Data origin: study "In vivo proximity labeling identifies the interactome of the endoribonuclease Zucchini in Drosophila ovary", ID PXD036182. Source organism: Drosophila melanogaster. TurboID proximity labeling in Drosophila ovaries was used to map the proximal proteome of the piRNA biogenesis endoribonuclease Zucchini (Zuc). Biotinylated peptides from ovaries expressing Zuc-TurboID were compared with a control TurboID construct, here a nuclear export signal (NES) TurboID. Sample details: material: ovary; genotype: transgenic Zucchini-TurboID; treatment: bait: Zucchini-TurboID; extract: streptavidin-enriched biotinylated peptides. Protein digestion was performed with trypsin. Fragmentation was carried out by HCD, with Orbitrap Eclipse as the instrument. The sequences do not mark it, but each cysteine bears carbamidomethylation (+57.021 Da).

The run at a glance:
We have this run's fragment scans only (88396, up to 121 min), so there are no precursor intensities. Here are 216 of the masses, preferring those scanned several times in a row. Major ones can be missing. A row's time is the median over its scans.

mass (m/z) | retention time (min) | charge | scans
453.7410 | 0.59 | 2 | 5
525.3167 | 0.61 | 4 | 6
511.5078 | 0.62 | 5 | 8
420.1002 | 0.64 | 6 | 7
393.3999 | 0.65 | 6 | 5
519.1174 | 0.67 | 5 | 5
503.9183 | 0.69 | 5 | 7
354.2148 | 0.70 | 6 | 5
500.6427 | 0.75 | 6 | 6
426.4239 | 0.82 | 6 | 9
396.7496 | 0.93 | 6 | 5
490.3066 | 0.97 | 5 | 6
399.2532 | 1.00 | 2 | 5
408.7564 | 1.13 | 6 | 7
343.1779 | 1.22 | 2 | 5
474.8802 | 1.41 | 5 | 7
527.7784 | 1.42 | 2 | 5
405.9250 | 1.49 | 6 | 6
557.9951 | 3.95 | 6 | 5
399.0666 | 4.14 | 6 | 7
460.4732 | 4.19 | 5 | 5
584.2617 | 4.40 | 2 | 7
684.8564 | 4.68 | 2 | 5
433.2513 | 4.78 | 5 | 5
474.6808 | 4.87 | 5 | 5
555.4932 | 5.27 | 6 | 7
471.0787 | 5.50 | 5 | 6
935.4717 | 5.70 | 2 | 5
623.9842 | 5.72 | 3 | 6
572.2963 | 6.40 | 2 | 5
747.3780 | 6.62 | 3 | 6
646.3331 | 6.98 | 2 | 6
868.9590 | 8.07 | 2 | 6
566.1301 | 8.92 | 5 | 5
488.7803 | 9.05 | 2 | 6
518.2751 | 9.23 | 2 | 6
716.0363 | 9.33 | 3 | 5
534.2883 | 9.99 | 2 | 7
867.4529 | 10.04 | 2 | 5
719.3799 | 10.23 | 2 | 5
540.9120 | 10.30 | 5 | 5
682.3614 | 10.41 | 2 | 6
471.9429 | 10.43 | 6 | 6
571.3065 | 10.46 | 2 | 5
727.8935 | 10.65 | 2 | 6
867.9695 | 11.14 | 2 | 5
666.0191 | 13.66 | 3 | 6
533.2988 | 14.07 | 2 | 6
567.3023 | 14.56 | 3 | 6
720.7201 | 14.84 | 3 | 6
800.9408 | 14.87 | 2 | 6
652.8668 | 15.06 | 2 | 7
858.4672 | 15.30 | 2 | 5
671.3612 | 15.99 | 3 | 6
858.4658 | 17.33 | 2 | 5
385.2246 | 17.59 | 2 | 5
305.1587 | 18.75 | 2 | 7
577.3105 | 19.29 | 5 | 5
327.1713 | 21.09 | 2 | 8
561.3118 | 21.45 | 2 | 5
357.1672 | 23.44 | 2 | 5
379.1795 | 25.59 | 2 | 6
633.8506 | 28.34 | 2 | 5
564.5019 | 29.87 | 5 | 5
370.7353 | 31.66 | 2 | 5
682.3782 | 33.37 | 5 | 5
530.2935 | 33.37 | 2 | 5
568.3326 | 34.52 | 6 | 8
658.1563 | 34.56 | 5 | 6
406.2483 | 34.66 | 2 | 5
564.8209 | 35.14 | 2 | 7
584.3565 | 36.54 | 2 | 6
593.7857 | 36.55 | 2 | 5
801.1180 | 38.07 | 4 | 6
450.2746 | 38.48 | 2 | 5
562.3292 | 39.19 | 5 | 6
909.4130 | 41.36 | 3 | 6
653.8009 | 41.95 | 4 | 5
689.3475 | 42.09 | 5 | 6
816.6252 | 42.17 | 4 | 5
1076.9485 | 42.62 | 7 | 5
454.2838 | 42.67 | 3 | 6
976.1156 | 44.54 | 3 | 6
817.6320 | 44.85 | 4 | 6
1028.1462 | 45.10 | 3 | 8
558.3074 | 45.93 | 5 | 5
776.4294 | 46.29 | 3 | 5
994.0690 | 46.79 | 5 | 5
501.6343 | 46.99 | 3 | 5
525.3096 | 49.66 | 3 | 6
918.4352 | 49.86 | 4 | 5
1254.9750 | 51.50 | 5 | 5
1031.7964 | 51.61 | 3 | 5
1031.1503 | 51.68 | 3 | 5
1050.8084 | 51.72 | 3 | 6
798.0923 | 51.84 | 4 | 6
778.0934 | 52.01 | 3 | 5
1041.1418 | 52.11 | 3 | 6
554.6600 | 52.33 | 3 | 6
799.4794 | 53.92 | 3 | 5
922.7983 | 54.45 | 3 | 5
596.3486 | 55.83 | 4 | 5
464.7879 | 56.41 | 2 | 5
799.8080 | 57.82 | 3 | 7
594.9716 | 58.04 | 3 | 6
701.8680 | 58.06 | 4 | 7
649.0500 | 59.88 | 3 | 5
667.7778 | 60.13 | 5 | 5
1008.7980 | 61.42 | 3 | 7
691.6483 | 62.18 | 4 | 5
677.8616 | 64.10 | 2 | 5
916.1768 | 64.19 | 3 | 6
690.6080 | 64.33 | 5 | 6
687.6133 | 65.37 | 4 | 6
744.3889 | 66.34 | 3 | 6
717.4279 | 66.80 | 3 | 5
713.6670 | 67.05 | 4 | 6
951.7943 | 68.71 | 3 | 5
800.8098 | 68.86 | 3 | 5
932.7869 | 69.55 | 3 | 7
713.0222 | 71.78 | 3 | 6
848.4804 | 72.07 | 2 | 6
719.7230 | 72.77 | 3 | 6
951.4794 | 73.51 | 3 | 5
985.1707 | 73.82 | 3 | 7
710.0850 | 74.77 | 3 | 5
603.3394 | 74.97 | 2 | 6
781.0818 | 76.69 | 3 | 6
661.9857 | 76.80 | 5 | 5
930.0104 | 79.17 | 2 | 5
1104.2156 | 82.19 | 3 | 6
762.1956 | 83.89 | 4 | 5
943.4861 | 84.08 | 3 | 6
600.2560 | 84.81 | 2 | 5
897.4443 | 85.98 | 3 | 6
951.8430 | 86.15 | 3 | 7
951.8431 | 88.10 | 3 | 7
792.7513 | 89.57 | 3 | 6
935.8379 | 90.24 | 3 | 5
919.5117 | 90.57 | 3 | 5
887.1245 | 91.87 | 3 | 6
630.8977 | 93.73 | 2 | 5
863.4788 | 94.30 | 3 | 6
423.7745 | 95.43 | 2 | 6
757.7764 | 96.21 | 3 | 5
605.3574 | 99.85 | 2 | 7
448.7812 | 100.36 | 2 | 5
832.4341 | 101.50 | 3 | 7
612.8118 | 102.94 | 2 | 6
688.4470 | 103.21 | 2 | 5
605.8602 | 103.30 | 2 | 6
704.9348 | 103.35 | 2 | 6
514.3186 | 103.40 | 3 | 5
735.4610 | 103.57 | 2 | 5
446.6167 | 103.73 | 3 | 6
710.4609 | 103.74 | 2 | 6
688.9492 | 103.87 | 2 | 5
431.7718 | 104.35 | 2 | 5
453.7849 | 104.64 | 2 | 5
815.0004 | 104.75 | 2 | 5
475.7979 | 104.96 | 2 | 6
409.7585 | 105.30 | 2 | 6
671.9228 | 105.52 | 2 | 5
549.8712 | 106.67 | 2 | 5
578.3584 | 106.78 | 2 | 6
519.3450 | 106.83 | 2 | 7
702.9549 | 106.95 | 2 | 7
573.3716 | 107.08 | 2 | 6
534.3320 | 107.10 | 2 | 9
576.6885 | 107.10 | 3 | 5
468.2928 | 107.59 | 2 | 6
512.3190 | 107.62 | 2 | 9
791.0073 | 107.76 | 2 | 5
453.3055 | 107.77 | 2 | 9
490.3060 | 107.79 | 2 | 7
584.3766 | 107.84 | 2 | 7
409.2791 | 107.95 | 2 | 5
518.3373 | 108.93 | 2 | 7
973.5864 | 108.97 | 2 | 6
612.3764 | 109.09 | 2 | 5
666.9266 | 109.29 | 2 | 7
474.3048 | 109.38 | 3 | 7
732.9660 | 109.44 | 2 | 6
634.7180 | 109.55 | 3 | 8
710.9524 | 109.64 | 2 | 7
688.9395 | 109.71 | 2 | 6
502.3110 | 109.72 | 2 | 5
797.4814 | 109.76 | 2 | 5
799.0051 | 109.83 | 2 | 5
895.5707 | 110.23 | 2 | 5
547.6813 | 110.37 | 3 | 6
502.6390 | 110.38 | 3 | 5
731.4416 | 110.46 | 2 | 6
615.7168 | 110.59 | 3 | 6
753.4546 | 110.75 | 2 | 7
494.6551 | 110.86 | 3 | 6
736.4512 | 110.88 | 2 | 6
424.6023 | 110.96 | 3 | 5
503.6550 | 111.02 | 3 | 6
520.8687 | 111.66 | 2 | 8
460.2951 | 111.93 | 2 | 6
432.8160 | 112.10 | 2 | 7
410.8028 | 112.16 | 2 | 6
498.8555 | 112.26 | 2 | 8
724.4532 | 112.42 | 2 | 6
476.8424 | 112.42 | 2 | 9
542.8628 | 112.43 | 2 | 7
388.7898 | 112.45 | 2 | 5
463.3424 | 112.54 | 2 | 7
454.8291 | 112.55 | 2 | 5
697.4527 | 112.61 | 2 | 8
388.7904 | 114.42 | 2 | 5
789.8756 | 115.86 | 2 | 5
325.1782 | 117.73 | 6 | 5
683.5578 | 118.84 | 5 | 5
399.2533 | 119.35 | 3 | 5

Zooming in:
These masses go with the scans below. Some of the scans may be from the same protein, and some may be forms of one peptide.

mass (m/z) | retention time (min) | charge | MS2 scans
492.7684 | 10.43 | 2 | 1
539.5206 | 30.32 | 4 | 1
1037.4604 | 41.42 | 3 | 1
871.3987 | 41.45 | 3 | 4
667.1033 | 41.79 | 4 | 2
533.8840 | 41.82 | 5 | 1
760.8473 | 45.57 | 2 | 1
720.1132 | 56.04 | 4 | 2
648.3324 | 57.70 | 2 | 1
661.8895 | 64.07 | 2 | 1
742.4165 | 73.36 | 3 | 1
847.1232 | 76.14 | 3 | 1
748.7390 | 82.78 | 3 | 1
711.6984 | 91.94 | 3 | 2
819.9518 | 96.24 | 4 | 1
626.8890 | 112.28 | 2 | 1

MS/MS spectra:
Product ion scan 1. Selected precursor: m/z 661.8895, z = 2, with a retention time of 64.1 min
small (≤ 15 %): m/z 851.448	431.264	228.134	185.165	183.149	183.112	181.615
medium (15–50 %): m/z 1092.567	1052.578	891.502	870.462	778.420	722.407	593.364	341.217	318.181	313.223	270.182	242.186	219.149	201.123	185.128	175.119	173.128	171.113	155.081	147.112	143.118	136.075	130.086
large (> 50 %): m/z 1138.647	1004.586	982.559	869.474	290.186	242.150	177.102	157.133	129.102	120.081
Explained peaks:
| m/z | ion |
|---|---|
| 147.112 | y1 +K |
| 593.364 | y5 |
| 722.407 | y6 +E |
| 869.474 | y7 +F |
| 982.559 | y8 +I |
| 1138.647 | y10 +GV |
| 185.128 | b2 +AI |
| 242.150 | b3 +G |
| 341.217 | b4 +V |
| 129.102 | y1-H2O |
| 130.086 | y1-NH3 |
| 242.186 | y2-H2O |
| 157.133 | a2 |
| 313.223 | a4 |
| 143.118 | int. IG-CO |
| 171.113 | int. IG |
| 270.182 | int. IGV |
| 120.081 | imm F |
| 136.075 | imm Y |
Peptide candidates: {"AIGVIFEYGLLK": 0.99}
Source protein: MIP10762p (CG12398-RA, C6SV17)

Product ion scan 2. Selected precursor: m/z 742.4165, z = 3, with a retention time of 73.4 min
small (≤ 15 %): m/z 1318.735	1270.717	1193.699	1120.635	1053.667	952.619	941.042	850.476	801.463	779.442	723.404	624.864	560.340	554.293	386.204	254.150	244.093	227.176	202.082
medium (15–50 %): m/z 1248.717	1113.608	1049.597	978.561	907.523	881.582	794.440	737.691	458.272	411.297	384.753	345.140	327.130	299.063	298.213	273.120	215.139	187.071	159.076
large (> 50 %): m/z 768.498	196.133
Explained peaks:
| m/z | ion |
|---|---|
| 768.498 | y7 |
| 384.753 | y7^2+ |
| 881.582 | y8 +L |
| 952.619 | y9 +A |
| 1053.667 | y10 +T |
| 1270.717 | y12 +GC |
| 202.082 | b2 +NS |
| 273.120 | b3 +A |
| 386.204 | b4 +L |
| 554.293 | b6-H2O |
| 298.213 | int. VVV |
Peptide candidates: {"NSALSVVVNAGCTALPALLNIK": 0.90}
Source protein: GH10162p (Sou, Q9W2N5)
Probable co-eluting peptide: DAGTIAGLNVLRIINEPTAAAIAYGLDKK (4+, m/z 742.92): b2 187.071, b3 244.093, b4 345.140, y5 560.340, y6 723.404, y7 794.440, y8 907.523, y9 978.561, y10 1049.597, y11 1120.635, y13 1318.735

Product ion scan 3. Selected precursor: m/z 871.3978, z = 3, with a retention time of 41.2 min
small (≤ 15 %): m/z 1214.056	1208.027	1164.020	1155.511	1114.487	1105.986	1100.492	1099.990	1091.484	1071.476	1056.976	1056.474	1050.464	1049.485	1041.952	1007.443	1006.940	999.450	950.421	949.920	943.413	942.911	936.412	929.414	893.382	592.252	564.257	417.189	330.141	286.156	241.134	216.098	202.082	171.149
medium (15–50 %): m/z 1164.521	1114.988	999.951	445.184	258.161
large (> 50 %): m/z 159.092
Explained peaks: none
Peptide candidates: unidentified

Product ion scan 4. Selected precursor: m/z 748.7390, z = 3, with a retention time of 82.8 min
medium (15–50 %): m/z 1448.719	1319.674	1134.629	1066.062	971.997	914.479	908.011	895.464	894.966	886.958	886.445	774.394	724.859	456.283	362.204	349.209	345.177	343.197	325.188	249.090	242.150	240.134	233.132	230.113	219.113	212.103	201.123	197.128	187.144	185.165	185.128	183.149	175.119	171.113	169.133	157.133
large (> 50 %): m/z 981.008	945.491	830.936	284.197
Explained peaks:
| m/z | ion |
|---|---|
| 362.204 | y3 +SQK |
| 1319.674 | y10 |
| 1448.719 | y11 +E |
| 724.859 | y11^2+ |
| 774.394 | y12^2+ +V |
| 830.936 | y13^2+ +L |
| 894.966 | y14^2+ +Q |
| 945.491 | y15^2+ +T |
| 981.008 | y16^2+ +A |
| 1066.062 | y18^2+ +GL |
| 171.113 | b2 +LG |
| 284.197 | b3 +L |
| 456.283 | b5 +AT |
| 345.177 | y3-NH3 |
| 886.445 | y14-NH3^2+ |
| 971.997 | y16-H2O^2+ |
| 157.133 | int. LA-CO |
| 185.128 | int. LA |
| 201.123 | int. SI |
| 212.103 | int. TQ-H2O |
| 230.113 | int. TQ |
| 242.150 | int. QL |
| 325.188 | int. TQL-H2O |
| 343.197 | int. TQL |
| 895.464 | y14^2+ iso1 |
Peptide candidates: {"LGLATQLVESIYRFYQSQK": 0.99}
Source protein: Histone acetyltransferase type B catalytic subunit (Q4QQC4)

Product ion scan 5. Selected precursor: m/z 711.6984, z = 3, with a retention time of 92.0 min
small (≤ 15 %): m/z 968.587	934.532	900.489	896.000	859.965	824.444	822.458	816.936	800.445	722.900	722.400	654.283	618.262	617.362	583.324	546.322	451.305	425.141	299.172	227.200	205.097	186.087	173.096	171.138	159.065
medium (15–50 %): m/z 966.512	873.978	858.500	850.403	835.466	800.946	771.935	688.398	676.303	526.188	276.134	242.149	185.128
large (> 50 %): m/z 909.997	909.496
Explained peaks: none
Peptide candidates: unassigned

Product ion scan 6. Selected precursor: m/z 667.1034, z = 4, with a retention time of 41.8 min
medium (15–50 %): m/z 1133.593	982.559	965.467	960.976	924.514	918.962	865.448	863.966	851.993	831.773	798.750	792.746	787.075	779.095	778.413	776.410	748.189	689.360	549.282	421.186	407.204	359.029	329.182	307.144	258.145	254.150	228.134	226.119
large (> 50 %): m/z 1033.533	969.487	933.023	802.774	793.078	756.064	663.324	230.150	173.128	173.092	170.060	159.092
Explained peaks:
| m/z | ion |
|---|---|
| 307.144 | y2 +CK |
| 421.186 | y3 +N |
| 549.282 | y4 +K |
| 663.324 | y5 +N |
| 776.410 | y6 +L |
| 918.962 | y14^2+ |
| 969.487 | y15^2+ +T |
| 1033.533 | y16^2+ +K |
| 689.360 | y16^3+ |
| 1133.593 | y18^2+ +TV |
| 756.064 | y18^3+ |
| 798.750 | y19^3+ +Q |
| 831.773 | y20^3+ +V |
| 865.448 | y21^3+ +T |
| 173.092 | b2 +AT |
| 863.966 | b15^2+ |
| 960.976 | y15-NH3^2+ |
| 254.150 | b3-H2O |
| 228.134 | int. VQ |
| 230.150 | int. KT |
| 329.182 | int. TVQ |
Peptide candidates: {"ATVQTVKTNFSRFVFYLNKNCK": 0.99}
Source protein: GH12023p (Dmel\CG10286, Q9VI15)

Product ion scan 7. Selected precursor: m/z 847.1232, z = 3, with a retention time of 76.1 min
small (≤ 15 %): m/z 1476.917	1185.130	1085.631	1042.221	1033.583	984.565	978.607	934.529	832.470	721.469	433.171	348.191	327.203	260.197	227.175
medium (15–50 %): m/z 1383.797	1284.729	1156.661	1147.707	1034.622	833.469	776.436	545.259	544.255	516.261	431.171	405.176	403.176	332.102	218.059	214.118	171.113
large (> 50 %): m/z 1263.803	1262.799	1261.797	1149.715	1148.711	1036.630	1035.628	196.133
Explained peaks:
| m/z | ion |
|---|---|
| 1085.631 | y9 |
| 1156.661 | y10 +A |
| 1284.729 | y11 +Q |
| 1383.797 | y12 +V |
| 934.529 | y16^2+ |
| 1185.130 | y21^2+ |
| 171.113 | b2 +AV |
Peptide candidates: {"AVGCGQVEELIVQAENELILARK": 0.90}
Source protein: NADH dehydrogenase (Ubiquinone) 13 kDa B subunit (ND-13B, Q9VTB4)
Probable co-eluting peptide: GCGGVIIGSAVSFLILK (2+, m/z 845.98): b2 218.059, y2 260.197, b4 332.102, b5 431.171, b6 544.255, y10 1034.622, y11 1147.707

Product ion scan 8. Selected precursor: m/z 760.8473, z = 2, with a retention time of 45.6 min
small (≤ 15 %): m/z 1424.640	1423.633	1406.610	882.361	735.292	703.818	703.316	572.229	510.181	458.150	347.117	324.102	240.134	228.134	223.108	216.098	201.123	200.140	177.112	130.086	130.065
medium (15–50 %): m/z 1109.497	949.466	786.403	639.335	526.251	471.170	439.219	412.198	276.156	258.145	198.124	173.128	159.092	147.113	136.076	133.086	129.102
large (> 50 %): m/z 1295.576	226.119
Explained peaks:
| m/z | ion |
|---|---|
| 147.113 | y1 +K |
| 276.156 | y2 +E |
| 439.219 | y3 +Y |
| 526.251 | y4 +S |
| 639.335 | y5 +L |
| 786.403 | y6 +F |
| 949.466 | y7 +Y |
| 1109.497 | y8 +C |
| 1295.576 | y9 +W |
| 1423.633 | y10 +Q |
| 226.119 | b2 +PQ |
| 412.198 | b3 +W |
| 572.229 | b4 +C |
| 735.292 | b5 +Y |
| 882.361 | b6 +F |
| 129.102 | y1-H2O |
| 130.086 | y1-NH3 |
| 258.145 | y2-H2O |
| 1406.610 | y10-NH3 |
| 703.316 | y10-H2O^2+ |
| 198.124 | a2 |
| 173.128 | int. LS-CO |
| 201.123 | int. LS |
| 324.102 | int. CY |
| 347.117 | int. WC |
| 471.170 | int. CYF |
| 510.181 | int. WCY |
| 136.076 | imm Y |
| 159.092 | imm W |
| 703.818 | y10-H2O^2+ iso1 |
| 1424.640 | y10 iso1 |
Peptide candidates: {"PQWCYFLSYEK": 0.99}
Source protein: Histone acetyltransferase type B catalytic subunit (Q4QQC4)

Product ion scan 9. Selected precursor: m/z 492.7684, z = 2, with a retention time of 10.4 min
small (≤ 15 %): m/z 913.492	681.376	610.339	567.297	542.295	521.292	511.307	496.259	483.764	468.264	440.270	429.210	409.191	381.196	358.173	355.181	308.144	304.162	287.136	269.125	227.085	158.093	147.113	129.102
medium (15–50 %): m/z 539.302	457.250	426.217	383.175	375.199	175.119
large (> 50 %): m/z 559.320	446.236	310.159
Explained peaks:
| m/z | ion |
|---|---|
| 175.119 | y1 +R |
| 304.162 | y2 +E |
| 375.199 | y3 +A |
| 446.236 | y4 +A |
| 559.320 | y5 +I |
| 426.217 | b2 +K(bio)A |
| 539.302 | b3 +I |
| 610.339 | b4 +A |
| 681.376 | b5 +A |
| 158.093 | y1-NH3 |
| 287.136 | y2-NH3 |
| 358.173 | y3-NH3 |
| 429.210 | y4-NH3 |
| 542.295 | y5-NH3 |
| 409.191 | b2-NH3 |
| 521.292 | b3-H2O |
| 511.307 | a3 |
| 483.764 | precursor-H2O^2+ |
Peptide candidates: {"K(bio)AIAAER": 0.90}
Source protein: Protein penguin (peng, O61345)

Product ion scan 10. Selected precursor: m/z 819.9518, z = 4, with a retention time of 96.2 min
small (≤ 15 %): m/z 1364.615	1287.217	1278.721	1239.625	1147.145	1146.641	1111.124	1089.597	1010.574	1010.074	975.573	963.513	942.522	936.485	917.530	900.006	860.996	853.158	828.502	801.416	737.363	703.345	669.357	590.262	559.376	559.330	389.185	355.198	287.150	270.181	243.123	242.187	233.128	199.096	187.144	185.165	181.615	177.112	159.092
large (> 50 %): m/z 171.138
Explained peaks: none
Peptide candidates: unknown

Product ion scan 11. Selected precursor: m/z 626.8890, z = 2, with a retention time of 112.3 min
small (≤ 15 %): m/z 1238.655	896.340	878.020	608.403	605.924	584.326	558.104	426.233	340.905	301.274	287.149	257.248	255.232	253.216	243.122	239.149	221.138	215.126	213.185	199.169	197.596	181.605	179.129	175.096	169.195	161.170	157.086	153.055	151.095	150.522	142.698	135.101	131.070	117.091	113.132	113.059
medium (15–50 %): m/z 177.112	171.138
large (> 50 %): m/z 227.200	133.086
Explained peaks: none
Peptide candidates: unidentified

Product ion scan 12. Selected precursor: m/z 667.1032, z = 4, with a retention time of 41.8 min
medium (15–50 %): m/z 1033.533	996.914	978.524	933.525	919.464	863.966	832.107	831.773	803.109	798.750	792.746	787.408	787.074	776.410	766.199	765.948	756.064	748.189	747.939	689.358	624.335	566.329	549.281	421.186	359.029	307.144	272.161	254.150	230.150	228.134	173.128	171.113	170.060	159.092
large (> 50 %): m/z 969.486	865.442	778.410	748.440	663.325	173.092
The same precursor as scan 6 and at about the same time. Recurring here: scan 6's y5, y6, y15^2+, y16^2+, y16^3+, y18^3+, y19^3+ and y20^3+.
Explained peaks:
| m/z | ion |
|---|---|
| 307.144 | y2 +CK |
| 421.186 | y3 +N |
| 549.281 | y4 +K |
| 663.325 | y5 +N |
| 776.410 | y6 +L |
| 969.486 | y15^2+ |
| 1033.533 | y16^2+ +K |
| 689.358 | y16^3+ |
| 756.064 | y18^3+ +TV |
| 798.750 | y19^3+ +Q |
| 831.773 | y20^3+ +V |
| 173.092 | b2 +AT |
| 272.161 | b3 +V |
| 863.966 | b15^2+ |
| 254.150 | b3-H2O |
| 228.134 | int. VQ |
| 230.150 | int. KT |
| 832.107 | y20^3+ iso1 |
Peptide candidates: {"ATVQTVKTNFSRFVFYLNKNCK": 0.99}
Source protein: GH12023p (Dmel\CG10286, Q9VI15)

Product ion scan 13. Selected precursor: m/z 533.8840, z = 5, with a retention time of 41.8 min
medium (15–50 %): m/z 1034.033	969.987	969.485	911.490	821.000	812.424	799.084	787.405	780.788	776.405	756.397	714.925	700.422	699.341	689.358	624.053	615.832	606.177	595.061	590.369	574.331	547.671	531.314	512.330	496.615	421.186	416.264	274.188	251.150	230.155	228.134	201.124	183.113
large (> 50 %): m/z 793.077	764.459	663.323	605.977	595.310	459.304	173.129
Same neutral mass as scan 12, at another charge and at about the same time. Recurring here: scan 12's y3, y5, y6, y15^2+ and y16^3+.
Explained peaks:
| m/z | ion |
|---|---|
| 421.186 | y3 +NCK |
| 663.323 | y5 +NK |
| 776.405 | y6 +L |
| 969.485 | y15^2+ |
| 689.358 | y16^3+ +K |
| 969.987 | y15^2+ iso1 |
Peptide candidates: {"ATVQTVKTNFSRFVFYLNKNCK": 0.60}
Source protein: GH12023p (Dmel\CG10286, Q9VI15), if the peptide is right

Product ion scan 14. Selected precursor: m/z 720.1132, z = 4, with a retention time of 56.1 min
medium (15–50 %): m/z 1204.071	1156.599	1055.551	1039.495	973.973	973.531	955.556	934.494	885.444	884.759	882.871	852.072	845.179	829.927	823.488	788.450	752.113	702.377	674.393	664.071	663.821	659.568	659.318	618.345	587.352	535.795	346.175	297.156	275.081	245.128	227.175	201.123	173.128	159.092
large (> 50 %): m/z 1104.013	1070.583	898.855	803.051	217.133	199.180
Explained peaks:
| m/z | ion |
|---|---|
| 934.494 | y7 |
| 829.927 | y13^2+ |
| 973.973 | y15^2+ +CQ |
| 1039.495 | y16^2+ +M |
| 1104.013 | y17^2+ +E |
| 1204.071 | y19^2+ +TV |
| 803.051 | y19^3+ |
| 852.072 | y20^3+ +F |
| 227.175 | b2 +LL |
| 885.444 | y14-NH3^2+ |
| 199.180 | a2 |
| 346.175 | int. PFT |
Peptide candidates: {"LLPFTVEMCQSKYAQFCVQRMLK": 0.90}
Source protein: Protein penguin (peng, O61345)

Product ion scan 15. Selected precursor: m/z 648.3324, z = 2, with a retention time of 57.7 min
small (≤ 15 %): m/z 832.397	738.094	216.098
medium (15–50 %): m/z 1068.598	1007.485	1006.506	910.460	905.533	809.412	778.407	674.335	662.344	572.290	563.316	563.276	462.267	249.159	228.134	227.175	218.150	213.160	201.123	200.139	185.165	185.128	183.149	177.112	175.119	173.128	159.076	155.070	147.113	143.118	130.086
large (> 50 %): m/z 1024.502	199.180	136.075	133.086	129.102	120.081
Explained peaks:
| m/z | ion |
|---|---|
| 175.119 | y1 +R |
| 563.276 | y4 +AMW |
| 662.344 | y5 +V |
| 809.412 | y6 +F |
| 910.460 | y7 +T |
| 1024.502 | y8 +N |
| 159.076 | b2 +SA |
| 1007.485 | y8-NH3 |
| 120.081 | imm F |
Peptide candidates: {"SAINTFVAMWR": 0.99}
Source protein: MIP10762p (CG12398-RA, C6SV17)

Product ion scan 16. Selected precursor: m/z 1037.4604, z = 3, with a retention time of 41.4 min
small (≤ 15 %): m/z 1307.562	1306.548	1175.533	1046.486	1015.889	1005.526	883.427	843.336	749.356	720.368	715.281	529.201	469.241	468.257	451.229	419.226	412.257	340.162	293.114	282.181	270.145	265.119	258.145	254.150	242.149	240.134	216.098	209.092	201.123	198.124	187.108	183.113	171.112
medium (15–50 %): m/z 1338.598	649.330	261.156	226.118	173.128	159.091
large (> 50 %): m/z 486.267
Explained peaks:
| m/z | ion |
|---|---|
| 261.156 | y2 +NK |
| 486.267 | y4 +PQ |
| 649.330 | y5 +Y |
| 720.368 | y6 +A |
| 883.427 | y7 +Y |
| 1046.486 | y8 +Y |
| 1175.533 | y9 +E |
| 1338.598 | y10 +Y |
| 529.201 | b5 |
| 715.281 | b6 +W |
| 843.336 | b7 +Q |
| 1306.548 | b12 |
| 468.257 | y4-H2O |
| 469.241 | y4-NH3 |
| 173.128 | int. TV-CO |
| 183.113 | int. TV-H2O |
| 198.124 | int. PQ-CO |
| 201.123 | int. TV |
| 226.118 | int. PQ |
| 265.119 | int. YT |
| 293.114 | int. YE |
| 340.162 | int. PQN |
| 159.091 | imm W |
| 1307.562 | b12 iso1 |
Peptide candidates: {"NNDGQWQYATAGYTTVYEYYAYPQNK with an M+2 precursor": 0.90}
Source protein: Histone acetyltransferase type B catalytic subunit (Q4QQC4)

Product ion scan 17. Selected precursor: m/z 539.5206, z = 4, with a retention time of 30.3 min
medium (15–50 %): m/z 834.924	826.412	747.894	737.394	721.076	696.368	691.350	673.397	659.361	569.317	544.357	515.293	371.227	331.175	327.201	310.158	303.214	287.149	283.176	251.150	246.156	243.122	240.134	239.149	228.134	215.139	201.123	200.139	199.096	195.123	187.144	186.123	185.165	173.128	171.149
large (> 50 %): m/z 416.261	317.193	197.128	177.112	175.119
Explained peaks:
| m/z | ion |
|---|---|
| 175.119 | y1 +R |
| 691.350 | y11^2+ |
| 747.894 | y12^2+ +I |
| 834.924 | y14^2+ +SS |
| 327.201 | b4 |
| 826.412 | y14-NH3^2+ |
| 185.165 | a2 |
| 228.134 | int. LGG |
Peptide candidates: {"VLGGCSSINAMMYIRGNRR": 0.70}
Source protein: MIP10762p (CG12398-RA, C6SV17), if the peptide is right

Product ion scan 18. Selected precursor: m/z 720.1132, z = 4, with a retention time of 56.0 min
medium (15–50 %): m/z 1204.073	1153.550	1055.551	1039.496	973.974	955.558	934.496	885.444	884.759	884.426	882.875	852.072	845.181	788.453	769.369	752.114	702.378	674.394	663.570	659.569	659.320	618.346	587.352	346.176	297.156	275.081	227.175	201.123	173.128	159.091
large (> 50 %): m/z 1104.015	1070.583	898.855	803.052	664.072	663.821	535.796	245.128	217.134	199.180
The same precursor as scan 14 and at about the same time. The peaks in common include scan 14's b2, y7, y15^2+, y16^2+, y17^2+, y19^2+, y19^3+ and y20^3+.
Explained peaks:
| m/z | ion |
|---|---|
| 934.496 | y7 |
| 973.974 | y15^2+ |
| 1039.496 | y16^2+ +M |
| 1104.015 | y17^2+ +E |
| 1153.550 | y18^2+ +V |
| 769.369 | y18^3+ |
| 1204.073 | y19^2+ +T |
| 803.052 | y19^3+ |
| 852.072 | y20^3+ +F |
| 884.426 | y21^3+ +P |
| 663.570 | y21^4+ |
| 227.175 | b2 +LL |
| 885.444 | y14-NH3^2+ |
| 199.180 | a2 |
| 346.176 | int. PFT |
| 663.821 | y21^4+ iso1 |
| 664.072 | y21^4+ iso2 |
| 884.759 | y21^3+ iso1 |
Peptide candidates: {"LLPFTVEMCQSKYAQFCVQRMLK": 0.90}
Source protein: Protein penguin (peng, O61345)

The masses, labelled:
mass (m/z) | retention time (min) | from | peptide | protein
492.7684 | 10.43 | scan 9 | K(bio)AIAAER | peng
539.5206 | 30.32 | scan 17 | VLGGCSSINAMMYIRGNRR (uncertain) | MIP10762p (C6SV17), if the peptide is right
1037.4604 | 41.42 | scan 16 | NNDGQWQYATAGYTTVYEYYAYPQNK with an M+2 precursor | Histone acetyltransferase type B catalytic subunit (Q4QQC4)
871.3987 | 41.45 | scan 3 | not assigned | -
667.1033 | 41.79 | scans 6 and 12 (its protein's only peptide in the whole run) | ATVQTVKTNFSRFVFYLNKNCK | GH12023p (Q9VI15) (rests on one peptide)
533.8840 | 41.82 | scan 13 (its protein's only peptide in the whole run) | ATVQTVKTNFSRFVFYLNKNCK (uncertain) | GH12023p (Q9VI15), if the peptide is right (rests on one peptide)
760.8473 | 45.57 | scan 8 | PQWCYFLSYEK | Histone acetyltransferase type B catalytic subunit (Q4QQC4)
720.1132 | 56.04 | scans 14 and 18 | LLPFTVEMCQSKYAQFCVQRMLK | peng
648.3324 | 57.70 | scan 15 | SAINTFVAMWR | MIP10762p (C6SV17)
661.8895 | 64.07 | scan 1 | AIGVIFEYGLLK | MIP10762p (C6SV17)
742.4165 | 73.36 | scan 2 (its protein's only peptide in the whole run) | NSALSVVVNAGCTALPALLNIK | Sou (rests on one peptide)
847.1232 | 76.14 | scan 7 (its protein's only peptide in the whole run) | AVGCGQVEELIVQAENELILARK | ND-13B (rests on one peptide)
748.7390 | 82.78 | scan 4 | LGLATQLVESIYRFYQSQK | Histone acetyltransferase type B catalytic subunit (Q4QQC4)
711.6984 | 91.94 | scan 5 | not assigned | -
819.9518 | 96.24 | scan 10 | not assigned | -
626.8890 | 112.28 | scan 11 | not assigned | -

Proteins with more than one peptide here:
- Scans 1 and 15: 2 peptides of MIP10762p (CG12398-RA, C6SV17). These scans cover residues 7-17 and 294-305 of its 638 residues. Scan 17 may belong here too.
- Scans 4, 8 and 16: 3 peptides of Histone acetyltransferase type B catalytic subunit (Q4QQC4). These scans cover residues 183-193, 196-221 and 237-255 of its 405 residues.
- Scans 9, 14 and 18: 2 peptides of Protein penguin (peng, O61345). These scans cover residues 204-226 and 706-712 of its 737 residues.